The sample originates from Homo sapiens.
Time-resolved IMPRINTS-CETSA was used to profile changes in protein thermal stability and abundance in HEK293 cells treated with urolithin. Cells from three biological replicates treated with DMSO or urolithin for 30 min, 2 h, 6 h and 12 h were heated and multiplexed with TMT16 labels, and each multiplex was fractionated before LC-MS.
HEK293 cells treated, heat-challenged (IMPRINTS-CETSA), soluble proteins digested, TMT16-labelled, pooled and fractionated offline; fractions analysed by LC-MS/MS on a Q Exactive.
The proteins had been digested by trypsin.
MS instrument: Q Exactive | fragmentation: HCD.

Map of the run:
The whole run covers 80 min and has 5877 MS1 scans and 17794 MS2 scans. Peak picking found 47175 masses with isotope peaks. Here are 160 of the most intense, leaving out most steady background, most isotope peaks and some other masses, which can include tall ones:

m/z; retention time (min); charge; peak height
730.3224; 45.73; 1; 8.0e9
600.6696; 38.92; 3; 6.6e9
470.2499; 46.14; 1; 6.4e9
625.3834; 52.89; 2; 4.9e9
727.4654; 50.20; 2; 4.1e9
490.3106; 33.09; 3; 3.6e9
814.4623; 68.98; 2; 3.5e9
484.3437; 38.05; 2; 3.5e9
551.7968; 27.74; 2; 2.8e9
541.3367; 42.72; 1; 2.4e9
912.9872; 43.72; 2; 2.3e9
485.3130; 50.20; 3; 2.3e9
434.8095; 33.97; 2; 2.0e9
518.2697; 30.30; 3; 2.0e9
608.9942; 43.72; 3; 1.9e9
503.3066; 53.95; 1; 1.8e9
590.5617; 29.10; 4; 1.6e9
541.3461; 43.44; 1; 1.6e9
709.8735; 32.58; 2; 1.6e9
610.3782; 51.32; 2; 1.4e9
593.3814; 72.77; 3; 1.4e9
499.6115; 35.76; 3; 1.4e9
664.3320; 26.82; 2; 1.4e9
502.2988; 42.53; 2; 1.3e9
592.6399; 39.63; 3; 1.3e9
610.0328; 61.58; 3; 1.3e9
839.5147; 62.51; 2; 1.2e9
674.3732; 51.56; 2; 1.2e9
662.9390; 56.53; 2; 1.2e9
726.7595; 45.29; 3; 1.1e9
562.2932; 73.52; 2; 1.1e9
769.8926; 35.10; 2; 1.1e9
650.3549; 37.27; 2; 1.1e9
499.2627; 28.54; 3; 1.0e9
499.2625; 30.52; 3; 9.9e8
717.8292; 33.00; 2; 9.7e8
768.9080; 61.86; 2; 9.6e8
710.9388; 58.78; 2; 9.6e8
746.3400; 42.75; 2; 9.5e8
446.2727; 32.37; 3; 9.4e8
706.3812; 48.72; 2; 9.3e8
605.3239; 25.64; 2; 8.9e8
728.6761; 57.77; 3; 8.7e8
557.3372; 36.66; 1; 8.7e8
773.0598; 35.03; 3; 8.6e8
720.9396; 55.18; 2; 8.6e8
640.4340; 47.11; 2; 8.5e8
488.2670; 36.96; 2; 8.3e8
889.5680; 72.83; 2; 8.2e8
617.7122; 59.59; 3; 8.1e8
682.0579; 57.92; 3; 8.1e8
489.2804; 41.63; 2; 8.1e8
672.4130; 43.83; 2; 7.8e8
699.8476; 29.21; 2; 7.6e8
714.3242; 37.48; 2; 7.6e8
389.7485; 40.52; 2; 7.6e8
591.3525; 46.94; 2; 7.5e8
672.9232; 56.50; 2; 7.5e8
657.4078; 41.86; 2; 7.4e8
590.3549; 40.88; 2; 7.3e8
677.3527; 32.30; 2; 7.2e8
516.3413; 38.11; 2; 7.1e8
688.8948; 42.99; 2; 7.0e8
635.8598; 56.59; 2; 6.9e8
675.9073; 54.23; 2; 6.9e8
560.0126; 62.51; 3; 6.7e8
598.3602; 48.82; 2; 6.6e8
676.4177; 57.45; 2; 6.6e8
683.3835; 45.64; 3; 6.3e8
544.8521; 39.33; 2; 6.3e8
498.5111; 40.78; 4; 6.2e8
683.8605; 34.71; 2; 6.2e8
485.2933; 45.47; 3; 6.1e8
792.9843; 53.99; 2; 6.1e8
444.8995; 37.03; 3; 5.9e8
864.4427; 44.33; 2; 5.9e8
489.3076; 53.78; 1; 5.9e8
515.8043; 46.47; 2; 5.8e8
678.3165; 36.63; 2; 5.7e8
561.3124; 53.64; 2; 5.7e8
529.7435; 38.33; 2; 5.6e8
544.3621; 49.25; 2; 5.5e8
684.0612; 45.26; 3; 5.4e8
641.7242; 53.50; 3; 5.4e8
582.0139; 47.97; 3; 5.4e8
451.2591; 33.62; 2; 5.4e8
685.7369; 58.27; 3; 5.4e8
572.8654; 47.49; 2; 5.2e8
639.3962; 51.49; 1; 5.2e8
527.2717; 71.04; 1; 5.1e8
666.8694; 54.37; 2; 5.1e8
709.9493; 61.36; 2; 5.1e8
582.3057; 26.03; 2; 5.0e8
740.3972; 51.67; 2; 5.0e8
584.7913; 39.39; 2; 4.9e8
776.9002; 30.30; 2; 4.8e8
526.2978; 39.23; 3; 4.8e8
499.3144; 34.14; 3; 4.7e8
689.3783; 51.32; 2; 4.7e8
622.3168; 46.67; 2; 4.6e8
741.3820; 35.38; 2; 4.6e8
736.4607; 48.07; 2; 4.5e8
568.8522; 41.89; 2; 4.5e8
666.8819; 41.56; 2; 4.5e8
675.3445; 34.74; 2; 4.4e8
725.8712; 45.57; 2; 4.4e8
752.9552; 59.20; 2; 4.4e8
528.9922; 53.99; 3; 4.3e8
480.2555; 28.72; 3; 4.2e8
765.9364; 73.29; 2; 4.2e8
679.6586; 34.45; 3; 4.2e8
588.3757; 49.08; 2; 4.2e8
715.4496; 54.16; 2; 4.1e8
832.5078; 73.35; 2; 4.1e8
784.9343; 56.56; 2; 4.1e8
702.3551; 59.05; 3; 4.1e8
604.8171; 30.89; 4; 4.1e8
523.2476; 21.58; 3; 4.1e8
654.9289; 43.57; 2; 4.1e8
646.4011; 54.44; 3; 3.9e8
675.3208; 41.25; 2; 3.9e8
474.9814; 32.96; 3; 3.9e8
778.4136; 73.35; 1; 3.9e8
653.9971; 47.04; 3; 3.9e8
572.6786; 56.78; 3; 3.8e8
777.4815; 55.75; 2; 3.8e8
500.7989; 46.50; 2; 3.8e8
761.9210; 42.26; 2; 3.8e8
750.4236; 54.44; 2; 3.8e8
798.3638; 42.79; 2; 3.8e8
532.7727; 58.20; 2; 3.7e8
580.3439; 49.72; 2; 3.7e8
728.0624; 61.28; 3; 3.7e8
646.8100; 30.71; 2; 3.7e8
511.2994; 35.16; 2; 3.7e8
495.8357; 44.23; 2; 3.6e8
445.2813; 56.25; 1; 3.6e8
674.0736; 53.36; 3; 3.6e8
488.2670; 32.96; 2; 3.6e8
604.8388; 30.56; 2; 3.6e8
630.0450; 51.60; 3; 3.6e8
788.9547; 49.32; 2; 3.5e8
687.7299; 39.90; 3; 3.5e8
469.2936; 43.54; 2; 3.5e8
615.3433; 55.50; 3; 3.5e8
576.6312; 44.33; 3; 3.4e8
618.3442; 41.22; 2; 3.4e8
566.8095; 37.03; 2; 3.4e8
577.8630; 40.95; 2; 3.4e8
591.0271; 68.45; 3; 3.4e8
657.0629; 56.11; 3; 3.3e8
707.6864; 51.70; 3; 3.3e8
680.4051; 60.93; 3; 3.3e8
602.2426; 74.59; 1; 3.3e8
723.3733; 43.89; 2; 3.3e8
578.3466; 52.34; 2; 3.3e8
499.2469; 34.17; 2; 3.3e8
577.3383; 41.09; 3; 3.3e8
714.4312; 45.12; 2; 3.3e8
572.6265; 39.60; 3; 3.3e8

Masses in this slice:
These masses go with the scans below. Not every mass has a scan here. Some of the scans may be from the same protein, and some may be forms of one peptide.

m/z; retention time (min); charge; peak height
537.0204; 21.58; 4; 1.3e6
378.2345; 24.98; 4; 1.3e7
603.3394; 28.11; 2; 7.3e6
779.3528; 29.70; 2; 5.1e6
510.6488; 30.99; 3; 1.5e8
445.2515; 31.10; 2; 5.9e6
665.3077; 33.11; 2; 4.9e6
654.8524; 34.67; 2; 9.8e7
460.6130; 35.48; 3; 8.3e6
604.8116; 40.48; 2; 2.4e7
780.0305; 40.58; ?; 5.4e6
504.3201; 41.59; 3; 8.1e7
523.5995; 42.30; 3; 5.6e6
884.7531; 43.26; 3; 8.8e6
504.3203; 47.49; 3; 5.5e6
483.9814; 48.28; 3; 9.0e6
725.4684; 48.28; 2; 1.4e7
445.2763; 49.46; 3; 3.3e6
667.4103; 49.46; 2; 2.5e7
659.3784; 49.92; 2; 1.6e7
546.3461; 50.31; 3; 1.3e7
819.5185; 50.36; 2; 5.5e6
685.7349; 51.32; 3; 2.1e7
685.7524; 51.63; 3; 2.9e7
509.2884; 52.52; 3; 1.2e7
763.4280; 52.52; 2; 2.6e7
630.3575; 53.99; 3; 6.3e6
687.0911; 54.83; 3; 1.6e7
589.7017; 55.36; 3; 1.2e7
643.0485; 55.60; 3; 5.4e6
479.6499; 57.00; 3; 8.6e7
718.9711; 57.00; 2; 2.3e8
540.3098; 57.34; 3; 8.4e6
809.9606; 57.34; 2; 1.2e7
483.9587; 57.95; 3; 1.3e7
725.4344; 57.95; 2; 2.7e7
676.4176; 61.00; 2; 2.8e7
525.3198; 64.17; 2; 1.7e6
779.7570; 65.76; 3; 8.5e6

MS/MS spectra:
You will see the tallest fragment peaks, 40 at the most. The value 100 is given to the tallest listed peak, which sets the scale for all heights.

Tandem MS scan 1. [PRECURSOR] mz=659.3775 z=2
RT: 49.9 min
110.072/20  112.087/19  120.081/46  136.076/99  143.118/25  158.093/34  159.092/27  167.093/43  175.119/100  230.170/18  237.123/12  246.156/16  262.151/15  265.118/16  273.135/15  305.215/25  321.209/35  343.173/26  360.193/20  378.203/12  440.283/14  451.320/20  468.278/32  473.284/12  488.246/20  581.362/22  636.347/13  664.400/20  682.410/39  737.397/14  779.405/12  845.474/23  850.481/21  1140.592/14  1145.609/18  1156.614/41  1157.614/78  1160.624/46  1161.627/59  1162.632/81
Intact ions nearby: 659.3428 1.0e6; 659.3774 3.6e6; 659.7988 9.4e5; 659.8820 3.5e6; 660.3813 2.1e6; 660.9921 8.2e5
Interpreted peaks: 175.119 = y1 | 246.156 = y2 | 473.284 = y4 | 636.347 = y5 | 737.397 = y6 | 850.481 = y7 | 468.278 = b1 | 581.362 = b2 | 682.410 = b3 | 845.474 = b4 | 158.093 = y1-NH3 | 343.173 = y3-NH3 | 664.400 = b3-H2O | 440.283 = a1 | 237.123 = int(TY-CO) | 265.118 = int(TY) | 360.193 = int(LTY-H2O) | 378.203 = int(LTY) | 112.087 = immonium R-NH3 | 136.076 = immonium Y | 305.215 = whole tag
Proposed sequence: (tmtpro)-YLTYLNAR
Match probability: 99%
Competing matches: -
Source protein: Choline transporter-like protein 2 (SLC44A2, Q8IWA5)

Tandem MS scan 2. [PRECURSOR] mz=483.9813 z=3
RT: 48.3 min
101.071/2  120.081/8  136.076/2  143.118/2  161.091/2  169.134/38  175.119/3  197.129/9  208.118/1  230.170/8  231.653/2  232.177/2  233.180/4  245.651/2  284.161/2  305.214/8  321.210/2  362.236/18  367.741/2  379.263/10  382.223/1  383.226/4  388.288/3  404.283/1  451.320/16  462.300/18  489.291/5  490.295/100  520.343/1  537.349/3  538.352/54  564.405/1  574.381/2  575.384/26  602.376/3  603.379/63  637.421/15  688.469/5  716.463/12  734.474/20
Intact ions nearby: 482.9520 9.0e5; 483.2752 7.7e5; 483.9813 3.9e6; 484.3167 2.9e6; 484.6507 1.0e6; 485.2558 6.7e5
Interpreted peaks: 451.320 = y1 | 538.352 = y2 | 637.421 = y3 | 734.474 = y4 | 367.741 = y4++ | 362.236 = b1 | 490.295 = b2 | 603.379 = b3 | 716.463 = b4 | 520.343 = y2-H2O | 462.300 = a2 | 575.384 = a3 | 688.469 = a4 | 169.134 = int(PV-CO) | 197.129 = int(PV) | 284.161 = int(PVS) | 101.071 = immonium Q | 305.214 = whole tag
Proposed sequence: (tmtpro)-GQLLPVSK(tmtpro)
Match probability: 99%
Competing matches: -
Source protein: Epiplakin (EPPK1, P58107)

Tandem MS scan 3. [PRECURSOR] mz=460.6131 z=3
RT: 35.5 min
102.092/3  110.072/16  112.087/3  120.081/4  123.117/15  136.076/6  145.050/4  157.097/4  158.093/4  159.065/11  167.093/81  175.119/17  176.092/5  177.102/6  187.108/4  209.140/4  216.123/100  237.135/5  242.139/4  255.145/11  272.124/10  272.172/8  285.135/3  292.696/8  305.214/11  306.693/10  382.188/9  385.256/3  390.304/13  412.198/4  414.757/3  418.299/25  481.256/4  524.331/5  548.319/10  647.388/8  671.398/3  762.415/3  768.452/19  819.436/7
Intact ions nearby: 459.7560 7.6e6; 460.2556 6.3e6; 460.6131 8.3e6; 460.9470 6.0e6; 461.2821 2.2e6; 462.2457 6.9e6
Interpreted peaks: 175.119 = y1 | 524.331 = y4 | 671.398 = y5 | 768.452 = y6 | 418.299 = b1 | 306.693 = b2++ | 158.093 = y1-NH3 | 390.304 = a1 | 382.188 = int(PFH) | 481.256 = int(PFHV) | 110.072 = immonium H | 112.087 = immonium R-NH3 | 120.081 = immonium F | 305.214 = whole tag
Proposed sequence: (tmtpro)-LH(cam)PFHVIR
Match probability: 90%
Competing matches: -
Source protein: Large ribosomal subunit protein uL16 (RPL10, P27635) (or a close relative)

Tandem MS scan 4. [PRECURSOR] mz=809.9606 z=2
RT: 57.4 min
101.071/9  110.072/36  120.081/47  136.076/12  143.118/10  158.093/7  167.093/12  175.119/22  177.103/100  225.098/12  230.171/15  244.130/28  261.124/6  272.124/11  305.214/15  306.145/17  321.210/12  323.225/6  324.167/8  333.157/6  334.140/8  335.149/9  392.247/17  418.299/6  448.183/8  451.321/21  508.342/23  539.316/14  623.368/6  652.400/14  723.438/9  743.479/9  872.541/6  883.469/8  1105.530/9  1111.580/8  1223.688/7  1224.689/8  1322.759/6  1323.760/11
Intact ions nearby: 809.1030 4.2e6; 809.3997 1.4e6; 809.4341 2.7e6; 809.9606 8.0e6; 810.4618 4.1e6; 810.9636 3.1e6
Interpreted peaks: 451.321 = y1 | 508.342 = y2 | 623.368 = y3 | 392.247 = b1 | 539.316 = b2 | 652.400 = b3 | 723.438 = b4 | 883.469 = b5 | 1111.580 = b7 | 120.081 = immonium F | 305.214 = whole tag
Proposed sequence: (tmtpro)-SFLAC(cam)LDGK(tmtpro)
Match probability: 99%
Competing matches: -
Source protein: A-kinase anchor protein 17A (AKAP17A, Q02040)

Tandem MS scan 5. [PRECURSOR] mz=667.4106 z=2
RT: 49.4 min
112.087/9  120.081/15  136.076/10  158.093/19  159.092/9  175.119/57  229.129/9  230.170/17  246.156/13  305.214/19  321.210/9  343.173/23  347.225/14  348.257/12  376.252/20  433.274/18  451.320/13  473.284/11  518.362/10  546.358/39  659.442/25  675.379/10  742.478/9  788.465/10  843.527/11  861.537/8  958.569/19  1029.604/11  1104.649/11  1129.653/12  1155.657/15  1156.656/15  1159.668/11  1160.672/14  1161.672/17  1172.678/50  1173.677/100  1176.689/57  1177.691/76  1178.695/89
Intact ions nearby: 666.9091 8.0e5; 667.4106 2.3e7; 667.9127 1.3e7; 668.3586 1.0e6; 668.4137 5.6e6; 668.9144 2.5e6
Interpreted peaks: 175.119 = y1 | 246.156 = y2 | 473.284 = y4 | 675.379 = y6 | 788.465 = y7 | 958.569 = y9 | 376.252 = b1 | 433.274 = b2 | 546.358 = b3 | 659.442 = b4 | 861.537 = b6 | 158.093 = y1-NH3 | 229.129 = y2-NH3 | 343.173 = y3-NH3 | 742.478 = b5-H2O | 843.527 = b6-H2O | 348.257 = a1 | 518.362 = a3 | 112.087 = immonium R-NH3 | 305.214 = whole tag
Proposed sequence: (tmtpro)-AGILTTLNAR
Match probability: 99%
Competing matches: -
Source protein: DNA replication licensing factor MCM7 (MCM7, P33993)

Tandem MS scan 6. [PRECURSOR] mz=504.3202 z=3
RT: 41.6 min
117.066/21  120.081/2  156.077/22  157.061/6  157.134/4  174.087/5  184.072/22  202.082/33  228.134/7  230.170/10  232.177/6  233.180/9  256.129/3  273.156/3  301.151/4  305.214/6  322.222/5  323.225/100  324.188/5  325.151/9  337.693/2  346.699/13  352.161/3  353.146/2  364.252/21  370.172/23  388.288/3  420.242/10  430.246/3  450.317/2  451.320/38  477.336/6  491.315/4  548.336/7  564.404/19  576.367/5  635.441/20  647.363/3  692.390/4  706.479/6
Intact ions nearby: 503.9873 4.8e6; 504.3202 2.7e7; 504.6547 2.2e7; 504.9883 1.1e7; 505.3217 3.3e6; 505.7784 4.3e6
Interpreted peaks: 451.320 = y1 | 564.404 = y2 | 635.441 = y3 | 706.479 = y4 | 692.390 = b4 | 305.214 = whole tag
Proposed sequence: (tmtpro)-TTANLAALK(tmtpro)
Match probability: 99%
Competing matches: -
Source protein: 3'-5' RNA helicase YTHDC2 (YTHDC2, Q9H6S0)

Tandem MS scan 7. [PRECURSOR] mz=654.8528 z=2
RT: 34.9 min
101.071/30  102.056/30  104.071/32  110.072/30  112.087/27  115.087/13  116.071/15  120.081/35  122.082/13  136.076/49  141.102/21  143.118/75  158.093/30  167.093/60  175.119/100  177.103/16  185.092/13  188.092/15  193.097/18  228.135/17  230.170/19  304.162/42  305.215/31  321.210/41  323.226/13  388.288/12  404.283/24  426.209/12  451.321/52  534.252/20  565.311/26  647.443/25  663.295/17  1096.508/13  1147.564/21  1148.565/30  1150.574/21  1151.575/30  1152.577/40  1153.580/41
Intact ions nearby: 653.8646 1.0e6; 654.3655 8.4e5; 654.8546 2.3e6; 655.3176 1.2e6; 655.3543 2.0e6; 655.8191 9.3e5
Interpreted peaks: 175.119 = y1 | 304.162 = y2 | 534.252 = y4 | 663.295 = y5 | 404.283 = b1 | 158.093 = y1-NH3 | 102.056 = immonium E | 112.087 = immonium R-NH3 | 305.215 = whole tag
Proposed sequence: (tmtpro)-VIEETEER
Match probability: 98%
Competing matches: -
Source protein: Epiplakin (EPPK1, P58107)

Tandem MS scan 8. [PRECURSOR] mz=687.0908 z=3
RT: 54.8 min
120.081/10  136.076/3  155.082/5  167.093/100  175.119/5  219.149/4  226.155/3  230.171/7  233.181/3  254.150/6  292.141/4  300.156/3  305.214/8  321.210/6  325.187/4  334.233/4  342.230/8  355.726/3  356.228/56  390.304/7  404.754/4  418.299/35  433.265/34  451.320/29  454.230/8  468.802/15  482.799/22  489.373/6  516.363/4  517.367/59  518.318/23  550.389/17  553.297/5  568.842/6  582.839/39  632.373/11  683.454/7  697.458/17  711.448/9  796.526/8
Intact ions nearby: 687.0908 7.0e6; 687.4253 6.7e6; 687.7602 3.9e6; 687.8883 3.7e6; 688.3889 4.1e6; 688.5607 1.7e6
Interpreted peaks: 451.320 = y1 | 550.389 = y2 | 697.458 = y3 | 796.526 = y4 | 418.299 = b1 | 517.367 = b2 | 711.448 = b3 | 356.228 = b3++ | 404.754 = b4++ | 433.265 = b5++ | 482.799 = b6++ | 518.318 = b7++ | 582.839 = b8++ | 632.373 = b9++ | 390.304 = a1 | 489.373 = a2 | 683.454 = a3 | 155.082 = int(PG) | 254.150 = int(PGV) | 292.141 = int(H(cam)P) | 300.156 = int(VAE) | 325.187 = int(PGVA) | 454.230 = int(PGVAE) | 553.297 = int(PGVAEV) | 120.081 = immonium F | 305.214 = whole tag
Proposed sequence: (tmtpro)-LVH(cam)PGVAEVVFVK(tmtpro)
Match probability: 90%
Competing matches: -
Source protein: Polymerase delta-interacting protein 3 (POLDIP3, Q9BY77)

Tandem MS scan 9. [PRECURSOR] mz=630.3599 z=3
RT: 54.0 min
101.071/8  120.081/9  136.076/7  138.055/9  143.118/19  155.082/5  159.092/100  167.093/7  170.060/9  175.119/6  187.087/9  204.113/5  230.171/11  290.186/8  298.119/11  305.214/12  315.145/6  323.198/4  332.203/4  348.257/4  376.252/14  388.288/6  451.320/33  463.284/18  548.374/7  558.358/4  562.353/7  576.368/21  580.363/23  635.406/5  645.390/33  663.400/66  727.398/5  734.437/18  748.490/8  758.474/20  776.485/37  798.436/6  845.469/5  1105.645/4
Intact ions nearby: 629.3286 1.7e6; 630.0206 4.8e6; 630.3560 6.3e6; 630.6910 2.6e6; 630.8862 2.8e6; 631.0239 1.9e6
Interpreted peaks: 451.320 = y1 | 580.363 = y2 | 727.398 = y3 | 798.436 = y4 | 376.252 = b1 | 463.284 = b2 | 576.368 = b3 | 663.400 = b4 | 776.485 = b5 | 562.353 = y2-H2O | 734.437 = y4-CH4SO | 558.358 = b3-H2O | 645.390 = b4-H2O | 758.474 = b5-H2O | 348.257 = a1 | 548.374 = a3 | 635.406 = a4 | 748.490 = a5 | 315.145 = int(WQ) | 101.071 = immonium Q | 159.092 = immonium W | 305.214 = whole tag
Proposed sequence: (tmtpro)-ASLSLWQAM(ox)EK(tmtpro) picked at isotope +1
Match probability: 90%
Competing matches: -
Source protein: Epiplakin (EPPK1, P58107)

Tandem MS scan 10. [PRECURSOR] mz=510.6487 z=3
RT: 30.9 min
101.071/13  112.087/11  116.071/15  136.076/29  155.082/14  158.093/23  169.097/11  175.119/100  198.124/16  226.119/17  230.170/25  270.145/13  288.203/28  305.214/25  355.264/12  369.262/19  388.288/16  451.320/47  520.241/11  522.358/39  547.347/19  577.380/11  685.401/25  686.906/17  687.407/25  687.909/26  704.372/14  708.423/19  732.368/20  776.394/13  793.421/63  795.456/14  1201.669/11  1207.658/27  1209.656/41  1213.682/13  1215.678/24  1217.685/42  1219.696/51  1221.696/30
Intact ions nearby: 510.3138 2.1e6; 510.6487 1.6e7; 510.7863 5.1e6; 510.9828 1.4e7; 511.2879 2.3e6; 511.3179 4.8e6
Interpreted peaks: 175.119 = y1 | 793.421 = y7 | 369.262 = b1++ | 547.347 = b5++ | 158.093 = y1-NH3 | 776.394 = y7-NH3 | 270.145 = int(PAT) | 520.241 = int(PATSY) | 112.087 = immonium R-NH3 | 136.076 = immonium Y | 305.214 = whole tag
Proposed sequence: (tmtpro)-K(tmtpro)PATSYVR
Match probability: 90%
Competing matches: -
Source protein: Large ribosomal subunit protein eL28 (RPL28, P46779)

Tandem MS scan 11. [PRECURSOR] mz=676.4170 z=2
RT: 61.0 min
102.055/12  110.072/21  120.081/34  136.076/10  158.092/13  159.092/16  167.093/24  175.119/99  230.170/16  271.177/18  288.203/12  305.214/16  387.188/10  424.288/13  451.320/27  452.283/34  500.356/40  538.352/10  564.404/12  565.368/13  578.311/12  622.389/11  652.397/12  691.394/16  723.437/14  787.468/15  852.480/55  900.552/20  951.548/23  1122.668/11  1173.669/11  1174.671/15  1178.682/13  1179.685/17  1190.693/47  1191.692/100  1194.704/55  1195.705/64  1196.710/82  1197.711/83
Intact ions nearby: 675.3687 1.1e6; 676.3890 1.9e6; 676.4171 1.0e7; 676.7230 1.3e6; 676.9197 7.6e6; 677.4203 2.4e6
Interpreted peaks: 175.119 = y1 | 288.203 = y2 | 500.356 = y4 | 787.468 = y7 | 900.552 = y8 | 452.283 = b1 | 565.368 = b2 | 622.389 = b3 | 723.437 = b4 | 852.480 = b5 | 951.548 = b6 | 158.092 = y1-NH3 | 271.177 = y2-NH3 | 424.288 = a1 | 387.188 = int(GTEV) | 102.055 = immonium E | 120.081 = immonium F | 305.214 = whole tag
Proposed sequence: (tmtpro)-FLGTEVLLR
Match probability: 99%
Competing matches: -
Source protein: RNA-binding protein 12B (RBM12B, Q8IXT5)

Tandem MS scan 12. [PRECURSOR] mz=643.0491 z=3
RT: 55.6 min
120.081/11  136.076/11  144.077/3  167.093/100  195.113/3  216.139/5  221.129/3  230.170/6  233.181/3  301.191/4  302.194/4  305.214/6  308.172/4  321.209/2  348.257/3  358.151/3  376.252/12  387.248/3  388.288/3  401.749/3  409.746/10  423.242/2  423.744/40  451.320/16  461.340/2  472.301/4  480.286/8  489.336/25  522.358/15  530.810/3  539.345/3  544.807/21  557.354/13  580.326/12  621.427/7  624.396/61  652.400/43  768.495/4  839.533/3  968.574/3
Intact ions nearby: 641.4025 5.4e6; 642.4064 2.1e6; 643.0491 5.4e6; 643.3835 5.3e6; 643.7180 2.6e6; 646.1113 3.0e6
Interpreted peaks: 451.320 = y1 | 522.358 = y2 | 621.427 = y3 | 768.495 = y4 | 839.533 = y5 | 968.574 = y6 | 376.252 = b1 | 489.336 = b2 | 652.400 = b3 | 423.744 = b4++ | 480.286 = b5++ | 544.807 = b6++ | 580.326 = b7++ | 348.257 = a1 | 461.340 = a2 | 308.172 = int(H(cam)L) | 358.151 = int(YH(cam)) | 120.081 = immonium F | 136.076 = immonium Y | 305.214 = whole tag
Proposed sequence: (tmtpro)-AIYH(cam)LEAFVAK(tmtpro)
Match probability: 90%
Competing matches: -
Source protein: Replication factor C subunit 3 (RFC3, P40938)

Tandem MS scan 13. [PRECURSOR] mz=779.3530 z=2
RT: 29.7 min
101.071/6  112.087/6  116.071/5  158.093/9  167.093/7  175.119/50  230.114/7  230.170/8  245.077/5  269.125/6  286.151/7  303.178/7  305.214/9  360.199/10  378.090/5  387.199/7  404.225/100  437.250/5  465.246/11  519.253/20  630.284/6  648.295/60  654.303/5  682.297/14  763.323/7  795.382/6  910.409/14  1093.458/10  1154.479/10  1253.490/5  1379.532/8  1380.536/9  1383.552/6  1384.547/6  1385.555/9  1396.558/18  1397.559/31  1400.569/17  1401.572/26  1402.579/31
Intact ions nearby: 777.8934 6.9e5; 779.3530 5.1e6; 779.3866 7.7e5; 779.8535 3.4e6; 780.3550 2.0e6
Interpreted peaks: 175.119 = y1 | 303.178 = y2 | 404.225 = y3 | 519.253 = y4 | 648.295 = y5 | 763.323 = y6 | 1093.458 = y9 | 465.246 = b1 | 682.297 = b3 | 795.382 = b4 | 910.409 = b5 | 1154.479 = b7 | 158.093 = y1-NH3 | 286.151 = y2-NH3 | 387.199 = y3-NH3 | 630.284 = y5-H2O | 437.250 = a1 | 654.303 = a3 | 230.114 = int(TQ) | 245.077 = int(DE) | 101.071 = immonium Q | 112.087 = immonium R-NH3 | 305.214 = whole tag
Proposed sequence: (tmtpro)-C(cam)GC(cam)LDEDTQR
Match probability: 99%
Competing matches: -
Source protein: Epiplakin (EPPK1, P58107)

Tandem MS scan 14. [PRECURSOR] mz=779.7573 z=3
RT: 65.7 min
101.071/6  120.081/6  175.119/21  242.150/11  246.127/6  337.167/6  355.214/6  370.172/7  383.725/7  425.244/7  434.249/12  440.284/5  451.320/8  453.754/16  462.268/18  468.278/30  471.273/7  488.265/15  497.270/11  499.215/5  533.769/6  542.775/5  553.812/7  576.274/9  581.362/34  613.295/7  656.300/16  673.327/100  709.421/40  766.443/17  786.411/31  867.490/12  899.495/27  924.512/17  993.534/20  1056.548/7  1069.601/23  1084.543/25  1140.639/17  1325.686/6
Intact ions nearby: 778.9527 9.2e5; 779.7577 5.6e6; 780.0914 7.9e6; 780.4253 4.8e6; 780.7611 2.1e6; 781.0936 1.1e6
Interpreted peaks: 175.119 = y1 | 576.274 = y5 | 673.327 = y6 | 337.167 = y6++ | 786.411 = y7 | 899.495 = y8 | 1069.601 = y10 | 1140.639 = y11 | 468.278 = b1 | 581.362 = b2 | 709.421 = b3 | 766.443 = b4 | 867.490 = b5 | 924.512 = b6 | 1084.543 = b7 | 1325.686 = b10 | 656.300 = y6-NH3 | 440.284 = a1 | 1056.548 = a7 | 242.150 = int(LQ) | 370.172 = int(PGSQ) | 499.215 = int(PGSQE) | 101.071 = immonium Q
Proposed sequence: (tmtpro)-YLQGTGC(cam)IAGLLLPGSQER
Match probability: 99%
Competing matches: -
Source protein: Epiplakin (EPPK1, P58107)

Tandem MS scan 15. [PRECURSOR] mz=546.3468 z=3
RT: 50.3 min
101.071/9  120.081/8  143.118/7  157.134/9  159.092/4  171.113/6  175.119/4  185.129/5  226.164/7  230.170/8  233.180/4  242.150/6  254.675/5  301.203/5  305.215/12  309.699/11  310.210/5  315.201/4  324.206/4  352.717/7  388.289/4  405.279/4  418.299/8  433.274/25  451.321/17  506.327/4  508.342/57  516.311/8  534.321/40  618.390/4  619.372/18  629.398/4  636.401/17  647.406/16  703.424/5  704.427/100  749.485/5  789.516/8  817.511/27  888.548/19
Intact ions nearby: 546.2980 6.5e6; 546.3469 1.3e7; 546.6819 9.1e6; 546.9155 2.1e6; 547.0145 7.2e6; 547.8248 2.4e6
Interpreted peaks: 451.321 = y1 | 226.164 = y1++ | 508.342 = y2 | 254.675 = y2++ | 636.401 = y3 | 749.485 = y4 | 433.274 = b1 | 534.321 = b2 | 647.406 = b3 | 704.427 = b4 | 817.511 = b5 | 888.548 = b6 | 618.390 = y3-H2O | 619.372 = y3-NH3 | 516.311 = b2-H2O | 629.398 = b3-H2O | 405.279 = a1 | 506.327 = a2 | 789.516 = a5 | 143.118 = int(IG-CO) | 157.134 = int(LA-CO) | 171.113 = int(IG) | 185.129 = int(LA) | 242.150 = int(LQ) | 101.071 = immonium Q | 305.215 = whole tag
Proposed sequence: (tmtpro)-QTIGLALQGK(tmtpro)
Match probability: 99%
Competing matches: -
Source protein: Probable ATP-dependent RNA helicase DDX10 (DDX10, Q13206)

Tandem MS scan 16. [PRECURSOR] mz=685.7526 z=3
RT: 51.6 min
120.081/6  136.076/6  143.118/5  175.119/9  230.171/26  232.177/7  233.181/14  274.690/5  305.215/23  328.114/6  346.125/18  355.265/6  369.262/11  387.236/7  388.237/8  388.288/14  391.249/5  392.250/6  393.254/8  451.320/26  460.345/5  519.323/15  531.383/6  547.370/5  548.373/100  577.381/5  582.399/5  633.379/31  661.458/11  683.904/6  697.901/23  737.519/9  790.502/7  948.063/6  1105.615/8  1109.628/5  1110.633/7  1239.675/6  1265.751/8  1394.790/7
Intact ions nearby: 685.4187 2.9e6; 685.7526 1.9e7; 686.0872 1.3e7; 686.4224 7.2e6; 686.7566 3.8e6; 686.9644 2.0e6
Interpreted peaks: 451.320 = y1 | 548.373 = y2 | 274.690 = y2++ | 661.458 = y3 | 790.502 = y4 | 737.519 = b1 | 369.262 = b1++ | 519.323 = b3++ | 1265.751 = b5 | 633.379 = b5++ | 1394.790 = b6 | 697.901 = b6++ | 387.236 = y4-NH3++ | 305.215 = whole tag
Proposed sequence: (tmtpro)-K(tmtpro)WNLDELPK(tmtpro)
Match probability: 99%
Competing matches: -
Source protein: Probable ATP-dependent RNA helicase DDX5 (DDX5, P17844)

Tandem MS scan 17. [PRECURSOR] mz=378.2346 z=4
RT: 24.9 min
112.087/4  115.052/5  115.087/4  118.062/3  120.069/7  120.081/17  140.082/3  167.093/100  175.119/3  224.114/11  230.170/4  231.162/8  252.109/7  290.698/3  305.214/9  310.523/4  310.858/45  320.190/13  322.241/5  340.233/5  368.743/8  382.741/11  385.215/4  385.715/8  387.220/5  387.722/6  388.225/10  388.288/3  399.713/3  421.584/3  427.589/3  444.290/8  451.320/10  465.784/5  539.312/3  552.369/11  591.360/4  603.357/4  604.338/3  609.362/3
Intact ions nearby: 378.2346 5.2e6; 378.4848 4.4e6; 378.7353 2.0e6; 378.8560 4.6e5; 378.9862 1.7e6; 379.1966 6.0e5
Interpreted peaks: 451.320 = y1 | 552.369 = y2 | 231.162 = b1++ | 382.741 = b4++ | 320.190 = b5+++ | 591.360 = b2-NH3 | 112.087 = immonium R-NH3 | 120.081 = immonium F | 305.214 = whole tag
Proposed sequence: (tmtpro)-RFVGH(cam)TK(tmtpro)
Match probability: 65%
Competing matches: something unlisted 35%
Source protein: Small ribosomal subunit protein RACK1 (RACK1, P63244), if the peptide is right

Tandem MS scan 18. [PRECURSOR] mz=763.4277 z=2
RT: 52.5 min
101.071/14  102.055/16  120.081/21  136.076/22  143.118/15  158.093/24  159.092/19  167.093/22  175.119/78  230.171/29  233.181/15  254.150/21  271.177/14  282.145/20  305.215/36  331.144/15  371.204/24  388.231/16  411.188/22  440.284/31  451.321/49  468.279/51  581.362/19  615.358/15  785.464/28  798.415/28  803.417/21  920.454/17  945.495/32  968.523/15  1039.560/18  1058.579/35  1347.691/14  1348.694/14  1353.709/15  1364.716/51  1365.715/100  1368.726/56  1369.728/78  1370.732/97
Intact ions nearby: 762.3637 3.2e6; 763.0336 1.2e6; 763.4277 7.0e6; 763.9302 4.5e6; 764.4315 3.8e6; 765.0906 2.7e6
Interpreted peaks: 175.119 = y1 | 388.231 = y4 | 615.358 = y7 | 785.464 = y9 | 945.495 = y10 | 1058.579 = y11 | 468.279 = b1 | 581.362 = b2 | 798.415 = b4 | 968.523 = b6 | 1039.560 = b7 | 158.093 = y1-NH3 | 371.204 = y4-NH3 | 440.284 = a1 | 331.144 = int(LC(cam)G) | 136.076 = immonium Y | 305.215 = whole tag
Proposed sequence: (tmtpro)-YLC(cam)GLGAVGGVR
Match probability: 99%
Competing matches: -
Source protein: Epiplakin (EPPK1, P58107)

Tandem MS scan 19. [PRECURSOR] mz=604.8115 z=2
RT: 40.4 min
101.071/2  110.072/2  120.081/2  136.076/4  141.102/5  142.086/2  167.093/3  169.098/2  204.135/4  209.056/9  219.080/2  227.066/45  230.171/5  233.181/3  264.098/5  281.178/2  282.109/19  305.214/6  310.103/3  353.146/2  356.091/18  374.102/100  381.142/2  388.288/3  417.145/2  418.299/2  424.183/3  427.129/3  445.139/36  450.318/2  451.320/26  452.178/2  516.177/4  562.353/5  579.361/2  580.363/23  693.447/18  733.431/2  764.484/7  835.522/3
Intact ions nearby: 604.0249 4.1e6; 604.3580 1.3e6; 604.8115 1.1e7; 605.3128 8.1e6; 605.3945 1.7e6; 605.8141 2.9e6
Interpreted peaks: nothing assigned
Proposed sequence: unknown

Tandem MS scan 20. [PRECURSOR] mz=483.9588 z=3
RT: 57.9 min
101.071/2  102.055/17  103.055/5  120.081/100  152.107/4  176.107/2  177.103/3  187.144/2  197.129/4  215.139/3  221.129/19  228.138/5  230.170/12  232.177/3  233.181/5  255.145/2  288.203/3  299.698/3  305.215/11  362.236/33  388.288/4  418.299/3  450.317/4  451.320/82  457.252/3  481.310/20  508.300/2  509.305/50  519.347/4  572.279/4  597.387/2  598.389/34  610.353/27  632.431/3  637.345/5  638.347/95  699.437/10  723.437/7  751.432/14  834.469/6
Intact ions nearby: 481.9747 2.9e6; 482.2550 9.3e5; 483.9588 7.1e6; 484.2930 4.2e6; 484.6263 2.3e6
Interpreted peaks: 451.320 = y1 | 598.389 = y2 | 299.698 = y2++ | 699.437 = y3 | 362.236 = b1 | 509.305 = b2 | 638.347 = b3 | 751.432 = b4 | 834.469 = b5-H2O | 481.310 = a2 | 610.353 = a3 | 723.437 = a4 | 187.144 = int(LT-CO) | 197.129 = int(LT-H2O) | 215.139 = int(LT) | 102.055 = immonium E | 120.081 = immonium F | 305.215 = whole tag
Proposed sequence: (tmtpro)-GFELTFK(tmtpro)
Match probability: 99%
Competing matches: -
Source protein: Dolichyl-diphosphooligosaccharide--protein glycosyltransferase 48 kDa subunit (DDOST, P39656)

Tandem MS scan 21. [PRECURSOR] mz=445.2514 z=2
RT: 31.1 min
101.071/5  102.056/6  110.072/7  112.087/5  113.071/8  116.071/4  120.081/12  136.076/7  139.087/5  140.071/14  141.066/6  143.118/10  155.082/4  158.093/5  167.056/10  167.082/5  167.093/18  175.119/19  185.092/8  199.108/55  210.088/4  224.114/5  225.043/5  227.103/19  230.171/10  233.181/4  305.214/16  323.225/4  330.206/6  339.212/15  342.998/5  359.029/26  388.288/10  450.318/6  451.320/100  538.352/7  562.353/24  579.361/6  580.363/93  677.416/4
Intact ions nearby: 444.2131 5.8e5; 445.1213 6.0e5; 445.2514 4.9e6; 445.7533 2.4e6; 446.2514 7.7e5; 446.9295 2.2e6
Interpreted peaks: nothing assigned
Proposed sequence: no reliable match

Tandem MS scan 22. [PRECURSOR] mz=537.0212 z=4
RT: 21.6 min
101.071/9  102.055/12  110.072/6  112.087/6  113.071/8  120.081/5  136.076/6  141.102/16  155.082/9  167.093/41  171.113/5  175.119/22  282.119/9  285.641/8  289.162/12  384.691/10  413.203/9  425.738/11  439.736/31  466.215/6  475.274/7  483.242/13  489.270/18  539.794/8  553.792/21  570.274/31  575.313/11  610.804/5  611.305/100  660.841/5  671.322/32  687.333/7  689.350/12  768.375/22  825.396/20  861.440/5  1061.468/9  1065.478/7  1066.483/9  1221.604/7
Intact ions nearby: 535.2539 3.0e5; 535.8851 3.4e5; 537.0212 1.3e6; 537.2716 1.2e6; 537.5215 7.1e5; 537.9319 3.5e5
Interpreted peaks: 175.119 = y1 | 289.162 = y2 | 483.242 = y3 | 570.274 = y4 | 285.641 = y4++ | 671.322 = y5 | 768.375 = y6 | 384.691 = y6++ | 825.396 = y7 | 413.203 = y7++ | 466.215 = y12+++ | 439.736 = b5++ | 489.270 = b6++ | 553.792 = b7++ | 1221.604 = b8 | 611.305 = b8++ | 660.841 = b9++ | 689.350 = b10++ | 861.440 = b5-NH3 | 155.082 = int(GP) | 282.119 = int(SH(cam)) | 102.055 = immonium E | 110.072 = immonium H | 112.087 = immonium R-NH3
Proposed sequence: (tmtpro)-RSNSEVEDVGPTSH(cam)NR
Match probability: 90%
Competing matches: -
Source protein: Probable ATP-dependent RNA helicase DDX10 (DDX10, Q13206)

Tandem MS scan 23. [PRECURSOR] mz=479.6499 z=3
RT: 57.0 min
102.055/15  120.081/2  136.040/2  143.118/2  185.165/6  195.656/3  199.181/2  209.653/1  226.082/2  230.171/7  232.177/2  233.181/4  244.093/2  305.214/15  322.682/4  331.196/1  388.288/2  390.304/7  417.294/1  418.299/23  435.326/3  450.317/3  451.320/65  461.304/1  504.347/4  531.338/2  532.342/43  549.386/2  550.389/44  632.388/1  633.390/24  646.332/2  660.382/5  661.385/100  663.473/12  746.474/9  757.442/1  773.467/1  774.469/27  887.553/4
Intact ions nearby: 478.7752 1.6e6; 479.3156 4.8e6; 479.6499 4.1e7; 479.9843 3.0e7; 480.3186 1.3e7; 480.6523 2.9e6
Interpreted peaks: 451.320 = y1 | 550.389 = y2 | 663.473 = y3 | 418.299 = b1 | 532.342 = b2 | 661.385 = b3 | 774.469 = b4 | 887.553 = b5 | 757.442 = b4-NH3 | 390.304 = a1 | 504.347 = a2 | 633.390 = a3 | 746.474 = a4 | 226.082 = int(NE-H2O) | 244.093 = int(NE) | 102.055 = immonium E | 305.214 = whole tag
Proposed sequence: (tmtpro)-LNELLVK(tmtpro)
Match probability: 99%
Competing matches: -
Source protein: Heat shock protein 75 kDa, mitochondrial (TRAP1, Q12931)

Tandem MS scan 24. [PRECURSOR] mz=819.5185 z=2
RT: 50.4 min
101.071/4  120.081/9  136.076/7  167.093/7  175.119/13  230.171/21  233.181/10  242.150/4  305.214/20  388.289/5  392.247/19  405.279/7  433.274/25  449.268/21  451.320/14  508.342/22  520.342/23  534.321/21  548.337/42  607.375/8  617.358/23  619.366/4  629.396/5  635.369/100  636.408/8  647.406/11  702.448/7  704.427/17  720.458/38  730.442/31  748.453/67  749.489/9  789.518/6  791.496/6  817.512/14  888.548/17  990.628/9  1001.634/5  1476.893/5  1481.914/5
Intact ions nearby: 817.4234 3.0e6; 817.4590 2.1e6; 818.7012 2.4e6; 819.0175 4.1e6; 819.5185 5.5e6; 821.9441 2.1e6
Interpreted peaks: 451.320 = y1 | 508.342 = y2 | 749.489 = y4 | 990.628 = y7 | 433.274 = b1 | 534.321 = b2 | 647.406 = b3 | 704.427 = b4 | 817.512 = b5 | 888.548 = b6 | 1001.634 = b7 | 629.396 = b3-H2O | 405.279 = a1 | 789.518 = a5 | 242.150 = int(GLA) | 101.071 = immonium Q | 305.214 = whole tag
Proposed sequence: (tmtpro)-QTIGLALQGK(tmtpro) picked at isotope +1
Match probability: 99%
Competing matches: -
Source protein: Probable ATP-dependent RNA helicase DDX10 (DDX10, Q13206)

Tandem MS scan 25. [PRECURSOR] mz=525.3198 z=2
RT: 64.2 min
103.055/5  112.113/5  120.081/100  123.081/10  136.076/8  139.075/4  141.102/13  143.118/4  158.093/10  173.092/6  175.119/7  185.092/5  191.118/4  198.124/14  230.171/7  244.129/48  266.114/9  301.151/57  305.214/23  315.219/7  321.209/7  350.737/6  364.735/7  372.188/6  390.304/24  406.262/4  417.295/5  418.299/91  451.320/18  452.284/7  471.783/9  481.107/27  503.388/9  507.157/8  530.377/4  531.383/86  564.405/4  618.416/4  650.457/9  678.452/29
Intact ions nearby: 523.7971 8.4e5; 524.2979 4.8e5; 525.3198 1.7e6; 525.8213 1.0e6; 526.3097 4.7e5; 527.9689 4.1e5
Interpreted peaks: 244.129 = y3 | 301.151 = y4 | 372.188 = y5 | 418.299 = b1 | 531.383 = b2 | 678.452 = b3 | 390.304 = a1 | 503.388 = a2 | 650.457 = a3 | 120.081 = immonium F | 305.214 = whole tag
Proposed sequence: (tmtpro)-LIFAGGAP
Match probability: 90%
Competing matches: -
Source protein: Ubiquitin-like protein 7 (UBL7, Q96S82)

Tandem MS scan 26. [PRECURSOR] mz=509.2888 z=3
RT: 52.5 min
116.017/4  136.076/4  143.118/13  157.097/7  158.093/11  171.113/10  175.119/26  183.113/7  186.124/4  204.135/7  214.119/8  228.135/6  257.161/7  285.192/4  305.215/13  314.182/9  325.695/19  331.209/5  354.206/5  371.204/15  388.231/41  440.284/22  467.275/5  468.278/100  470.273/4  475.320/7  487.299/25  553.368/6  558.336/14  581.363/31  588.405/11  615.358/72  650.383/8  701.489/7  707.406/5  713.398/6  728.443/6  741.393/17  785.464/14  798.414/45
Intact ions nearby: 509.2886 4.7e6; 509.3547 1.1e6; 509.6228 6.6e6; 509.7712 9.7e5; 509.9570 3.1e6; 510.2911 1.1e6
The same neutral mass as scan 18, at another charge and at about the same time. Shared peaks include that scan's b1, b2, b4, y1, y4, y7 and y9.
Interpreted peaks: 175.119 = y1 | 331.209 = y3 | 388.231 = y4 | 487.299 = y5 | 558.336 = y6 | 615.358 = y7 | 728.443 = y8 | 785.464 = y9 | 468.278 = b1 | 581.363 = b2 | 741.393 = b3 | 798.414 = b4 | 158.093 = y1-NH3 | 257.161 = y2-NH3 | 314.182 = y3-NH3 | 371.204 = y4-NH3 | 470.273 = y5-NH3 | 440.284 = a1 | 553.368 = a2 | 713.398 = a3 | 143.118 = int(GL-CO) | 157.097 = int(VG) | 171.113 = int(GL) | 214.119 = int(VGG) | 228.135 = int(GLG) | 136.076 = immonium Y | 305.215 = whole tag
Proposed sequence: (tmtpro)-YLC(cam)GLGAVGGVR
Match probability: 99%
Competing matches: -
Source protein: Epiplakin (EPPK1, P58107)

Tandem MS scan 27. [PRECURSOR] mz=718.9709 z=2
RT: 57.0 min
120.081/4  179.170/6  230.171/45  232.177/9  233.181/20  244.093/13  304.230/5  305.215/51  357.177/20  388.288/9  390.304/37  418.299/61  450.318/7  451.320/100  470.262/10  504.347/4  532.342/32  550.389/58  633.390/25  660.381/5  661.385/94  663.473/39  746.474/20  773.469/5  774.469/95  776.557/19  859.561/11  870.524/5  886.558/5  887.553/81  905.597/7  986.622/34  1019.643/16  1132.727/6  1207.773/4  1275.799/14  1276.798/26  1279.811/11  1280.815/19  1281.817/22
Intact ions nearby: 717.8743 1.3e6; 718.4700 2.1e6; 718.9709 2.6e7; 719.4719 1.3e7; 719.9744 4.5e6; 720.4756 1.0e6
The same neutral mass as scan 23, at another charge and at about the same time. Recurring here: that scan's b1, b2, b3, b4, b5, y1, y2 and y3.
Interpreted peaks: 451.320 = y1 | 550.389 = y2 | 663.473 = y3 | 776.557 = y4 | 905.597 = y5 | 1019.643 = y6 | 418.299 = b1 | 532.342 = b2 | 661.385 = b3 | 774.469 = b4 | 887.553 = b5 | 986.622 = b6 | 870.524 = b5-NH3 | 390.304 = a1 | 504.347 = a2 | 633.390 = a3 | 746.474 = a4 | 859.561 = a5 | 244.093 = int(NE) | 357.177 = int(NEL) | 470.262 = int(NELL) | 305.215 = whole tag
Proposed sequence: (tmtpro)-LNELLVK(tmtpro)
Match probability: 99%
Competing matches: -
Source protein: Heat shock protein 75 kDa, mitochondrial (TRAP1, Q12931)

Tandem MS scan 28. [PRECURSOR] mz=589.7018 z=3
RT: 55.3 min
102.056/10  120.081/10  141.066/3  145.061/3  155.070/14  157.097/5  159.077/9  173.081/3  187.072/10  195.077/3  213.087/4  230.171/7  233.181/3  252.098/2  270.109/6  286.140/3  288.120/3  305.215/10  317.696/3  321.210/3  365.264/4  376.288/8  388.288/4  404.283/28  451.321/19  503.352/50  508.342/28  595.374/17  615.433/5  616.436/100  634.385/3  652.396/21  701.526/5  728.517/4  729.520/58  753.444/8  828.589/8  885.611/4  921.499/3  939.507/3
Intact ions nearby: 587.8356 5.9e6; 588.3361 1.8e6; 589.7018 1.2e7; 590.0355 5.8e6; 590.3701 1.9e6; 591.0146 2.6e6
Interpreted peaks: 451.321 = y1 | 508.342 = y2 | 595.374 = y3 | 652.396 = y4 | 753.444 = y5 | 939.507 = y7 | 404.283 = b1 | 503.352 = b2 | 616.436 = b3 | 729.520 = b4 | 828.589 = b5 | 885.611 = b6 | 634.385 = y4-H2O | 317.696 = y4-H2O++ | 921.499 = y7-H2O | 376.288 = a1 | 701.526 = a4 | 141.066 = int(TG-H2O) | 145.061 = int(GS) | 157.097 = int(VG) | 159.077 = int(TG) | 187.072 = int(GE) | 270.109 = int(GET-H2O) | 286.140 = int(VGE) | 288.120 = int(GET) | 102.056 = immonium E | 305.215 = whole tag
Proposed sequence: (tmtpro)-VVLIVGETGSGK(tmtpro)
Match probability: 99%
Competing matches: -
Source protein: 3'-5' RNA helicase YTHDC2 (YTHDC2, Q9H6S0)

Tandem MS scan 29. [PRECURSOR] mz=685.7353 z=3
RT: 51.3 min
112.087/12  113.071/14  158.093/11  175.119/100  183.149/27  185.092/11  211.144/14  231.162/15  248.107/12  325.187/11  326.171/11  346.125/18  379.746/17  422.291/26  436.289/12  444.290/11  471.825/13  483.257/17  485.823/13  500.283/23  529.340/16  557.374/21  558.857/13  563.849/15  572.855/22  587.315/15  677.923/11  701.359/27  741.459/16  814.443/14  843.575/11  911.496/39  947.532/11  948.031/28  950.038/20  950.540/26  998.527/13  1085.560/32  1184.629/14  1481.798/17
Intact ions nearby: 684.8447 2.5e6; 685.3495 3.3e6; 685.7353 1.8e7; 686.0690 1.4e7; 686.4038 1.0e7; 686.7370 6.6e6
Interpreted peaks: 175.119 = y1 | 500.283 = y4 | 587.315 = y5 | 701.359 = y6 | 814.443 = y7 | 911.496 = y8 | 998.527 = y9 | 1085.560 = y10 | 1184.629 = y11 | 1481.798 = y14 | 231.162 = b1++ | 379.746 = b4++ | 436.289 = b5++ | 485.823 = b6++ | 529.340 = b7++ | 572.855 = b8++ | 677.923 = b10++ | 158.093 = y1-NH3 | 483.257 = y4-NH3 | 557.374 = b2-NH3 | 741.459 = b4-NH3 | 563.849 = b8-H2O++ | 183.149 = int(IP-CO) | 185.092 = int(PS) | 211.144 = int(IP) | 325.187 = int(PLN) | 326.171 = int(PLD) | 112.087 = immonium R-NH3
Proposed sequence: (tmtpro)-RIPSIVSSPLNSPLDR
Match probability: 99%
Competing matches: -
Source protein: Nuclear pore complex protein Nup153 (NUP153, P49790)

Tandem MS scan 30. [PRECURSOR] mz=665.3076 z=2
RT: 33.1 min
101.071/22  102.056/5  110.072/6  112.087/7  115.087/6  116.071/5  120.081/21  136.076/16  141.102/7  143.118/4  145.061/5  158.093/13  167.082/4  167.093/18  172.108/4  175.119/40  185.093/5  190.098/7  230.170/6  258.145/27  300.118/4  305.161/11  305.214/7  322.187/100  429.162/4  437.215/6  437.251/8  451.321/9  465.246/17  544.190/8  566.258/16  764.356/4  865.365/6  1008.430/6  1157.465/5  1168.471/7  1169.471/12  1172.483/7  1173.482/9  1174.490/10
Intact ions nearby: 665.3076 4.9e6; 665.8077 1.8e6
Interpreted peaks: 175.119 = y1 | 322.187 = y2 | 437.215 = y3 | 566.258 = y4 | 865.365 = y7 | 465.246 = b1 | 764.356 = b4 | 1008.430 = b6 | 158.093 = y1-NH3 | 305.161 = y2-NH3 | 437.251 = a1 | 167.082 = int(PS-H2O) | 185.093 = int(PS) | 300.118 = int(PSD) | 429.162 = int(PSDE) | 544.190 = int(PSDED) | 102.056 = immonium E | 112.087 = immonium R-NH3 | 120.081 = immonium F | 305.214 = whole tag
Proposed sequence: (tmtpro)-C(cam)PSDEDFR
Match probability: 99%
Competing matches: -
Source protein: RNA-binding protein 12B (RBM12B, Q8IXT5)

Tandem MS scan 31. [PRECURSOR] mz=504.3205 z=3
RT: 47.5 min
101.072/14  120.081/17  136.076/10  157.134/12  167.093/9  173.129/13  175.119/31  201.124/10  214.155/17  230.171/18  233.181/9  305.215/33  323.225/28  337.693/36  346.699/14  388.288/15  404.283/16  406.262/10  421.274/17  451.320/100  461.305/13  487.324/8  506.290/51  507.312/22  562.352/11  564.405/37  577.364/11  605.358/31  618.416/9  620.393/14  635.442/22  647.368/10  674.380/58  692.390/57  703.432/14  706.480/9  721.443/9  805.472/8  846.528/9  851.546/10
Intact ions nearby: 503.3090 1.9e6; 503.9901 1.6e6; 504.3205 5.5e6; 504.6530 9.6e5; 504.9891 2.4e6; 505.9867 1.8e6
The same precursor as scan 6, but 6 min later. Shared peaks include that scan's b4, y1, y2, y3 and y4.
Interpreted peaks: 451.320 = y1 | 564.405 = y2 | 635.442 = y3 | 706.480 = y4 | 406.262 = b1 | 507.312 = b2 | 692.390 = b4 | 805.472 = b5 | 618.416 = y3-NH3 | 674.380 = b4-H2O | 305.215 = whole tag
Proposed sequence: (tmtpro)-TTANLAALK(tmtpro)
Match probability: 99%
Competing matches: -
Source protein: 3'-5' RNA helicase YTHDC2 (YTHDC2, Q9H6S0)

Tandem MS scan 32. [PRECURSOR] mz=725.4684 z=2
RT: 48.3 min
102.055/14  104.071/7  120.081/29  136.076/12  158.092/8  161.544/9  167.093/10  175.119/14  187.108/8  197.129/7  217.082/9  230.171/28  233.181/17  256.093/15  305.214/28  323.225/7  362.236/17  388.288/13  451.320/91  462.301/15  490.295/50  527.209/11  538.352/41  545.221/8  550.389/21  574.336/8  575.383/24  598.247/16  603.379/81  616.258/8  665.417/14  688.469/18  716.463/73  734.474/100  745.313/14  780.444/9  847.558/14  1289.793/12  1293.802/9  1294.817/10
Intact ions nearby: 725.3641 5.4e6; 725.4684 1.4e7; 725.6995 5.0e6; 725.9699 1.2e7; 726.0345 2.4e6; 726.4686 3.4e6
The same neutral mass as scan 2, at another charge and at about the same time. Shared peaks include scan 2's b1, b2, b3, b4, y1, y2 and y4.
Interpreted peaks: 451.320 = y1 | 538.352 = y2 | 734.474 = y4 | 847.558 = y5 | 362.236 = b1 | 490.295 = b2 | 603.379 = b3 | 716.463 = b4 | 462.301 = a2 | 575.383 = a3 | 688.469 = a4 | 187.108 = int(VS) | 197.129 = int(PV) | 305.214 = whole tag
Proposed sequence: (tmtpro)-GQLLPVSK(tmtpro)
Match probability: 99%
Competing matches: -
Source protein: Epiplakin (EPPK1, P58107)

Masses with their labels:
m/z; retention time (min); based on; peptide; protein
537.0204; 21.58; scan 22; (tmtpro)-RSNSEVEDVGPTSH(cam)NR; DDX10
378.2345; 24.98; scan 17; (tmtpro)-RFVGH(cam)TK(tmtpro) (uncertain); RACK1, if the peptide is right
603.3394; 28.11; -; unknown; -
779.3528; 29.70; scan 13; (tmtpro)-C(cam)GC(cam)LDEDTQR; EPPK1
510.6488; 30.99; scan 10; (tmtpro)-K(tmtpro)PATSYVR; RPL28
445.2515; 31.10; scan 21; unknown; -
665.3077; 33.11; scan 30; (tmtpro)-C(cam)PSDEDFR; RBM12B
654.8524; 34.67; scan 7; (tmtpro)-VIEETEER; EPPK1
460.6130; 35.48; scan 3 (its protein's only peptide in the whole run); (tmtpro)-LH(cam)PFHVIR; RPL10 (or a close relative) (rests on one peptide)
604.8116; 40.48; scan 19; unknown; -
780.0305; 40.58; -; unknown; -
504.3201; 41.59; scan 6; (tmtpro)-TTANLAALK(tmtpro); YTHDC2
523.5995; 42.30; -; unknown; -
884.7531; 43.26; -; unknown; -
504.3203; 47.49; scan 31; (tmtpro)-TTANLAALK(tmtpro); YTHDC2
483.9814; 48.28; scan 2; (tmtpro)-GQLLPVSK(tmtpro); EPPK1
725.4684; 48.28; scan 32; (tmtpro)-GQLLPVSK(tmtpro); EPPK1
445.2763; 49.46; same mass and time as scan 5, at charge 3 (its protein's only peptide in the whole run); (tmtpro)-AGILTTLNAR; MCM7 (rests on one peptide)
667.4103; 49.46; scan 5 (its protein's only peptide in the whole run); (tmtpro)-AGILTTLNAR; MCM7 (rests on one peptide)
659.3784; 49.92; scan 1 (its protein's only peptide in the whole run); (tmtpro)-YLTYLNAR; SLC44A2 (rests on one peptide)
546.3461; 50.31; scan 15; (tmtpro)-QTIGLALQGK(tmtpro); DDX10
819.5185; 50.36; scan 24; (tmtpro)-QTIGLALQGK(tmtpro) picked at isotope +1; DDX10
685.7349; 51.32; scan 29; (tmtpro)-RIPSIVSSPLNSPLDR; NUP153
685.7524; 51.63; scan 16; (tmtpro)-K(tmtpro)WNLDELPK(tmtpro); DDX5
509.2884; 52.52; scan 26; (tmtpro)-YLC(cam)GLGAVGGVR; EPPK1
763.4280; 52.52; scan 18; (tmtpro)-YLC(cam)GLGAVGGVR; EPPK1
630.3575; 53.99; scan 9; (tmtpro)-ASLSLWQAM(ox)EK(tmtpro) picked at isotope +1; EPPK1
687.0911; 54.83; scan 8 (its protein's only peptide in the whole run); (tmtpro)-LVH(cam)PGVAEVVFVK(tmtpro); POLDIP3 (rests on one peptide)
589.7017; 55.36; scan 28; (tmtpro)-VVLIVGETGSGK(tmtpro); YTHDC2
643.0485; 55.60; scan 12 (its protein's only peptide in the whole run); (tmtpro)-AIYH(cam)LEAFVAK(tmtpro); RFC3 (rests on one peptide)
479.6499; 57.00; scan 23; (tmtpro)-LNELLVK(tmtpro); TRAP1
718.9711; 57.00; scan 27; (tmtpro)-LNELLVK(tmtpro); TRAP1
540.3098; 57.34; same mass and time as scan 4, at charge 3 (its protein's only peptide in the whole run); (tmtpro)-SFLAC(cam)LDGK(tmtpro); AKAP17A (rests on one peptide)
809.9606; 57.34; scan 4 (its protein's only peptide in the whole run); (tmtpro)-SFLAC(cam)LDGK(tmtpro); AKAP17A (rests on one peptide)
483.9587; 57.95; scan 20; (tmtpro)-GFELTFK(tmtpro); DDOST
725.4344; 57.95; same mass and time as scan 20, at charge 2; (tmtpro)-GFELTFK(tmtpro); DDOST
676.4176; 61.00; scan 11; (tmtpro)-FLGTEVLLR; RBM12B
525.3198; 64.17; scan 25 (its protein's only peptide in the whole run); (tmtpro)-LIFAGGAP; UBL7 (rests on one peptide)
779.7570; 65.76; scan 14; (tmtpro)-YLQGTGC(cam)IAGLLLPGSQER; EPPK1

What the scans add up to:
- Scans 2, 7, 9, 13, 14, 18, 26 and 32: 6 peptides of Epiplakin (EPPK1, P58107). These scans cover residues 90-97, 421-430, 605-623, 925-936, 1334-1344 and 2697-2704 of its 5088 residues.
- Scans 6, 28 and 31: 2 peptides of 3'-5' RNA helicase YTHDC2 (YTHDC2, Q9H6S0). These scans cover residues 211-222 and 1098-1106 of its 1430 residues.
- Scans 11 and 30: 2 peptides of RNA-binding protein 12B (RBM12B, Q8IXT5). These scans cover residues 465-473 and 837-844 of its 1001 residues.
- Scans 15, 22 and 24: 2 peptides of Probable ATP-dependent RNA helicase DDX10 (DDX10, Q13206). These scans cover residues 98-107 and 828-843 of its 875 residues.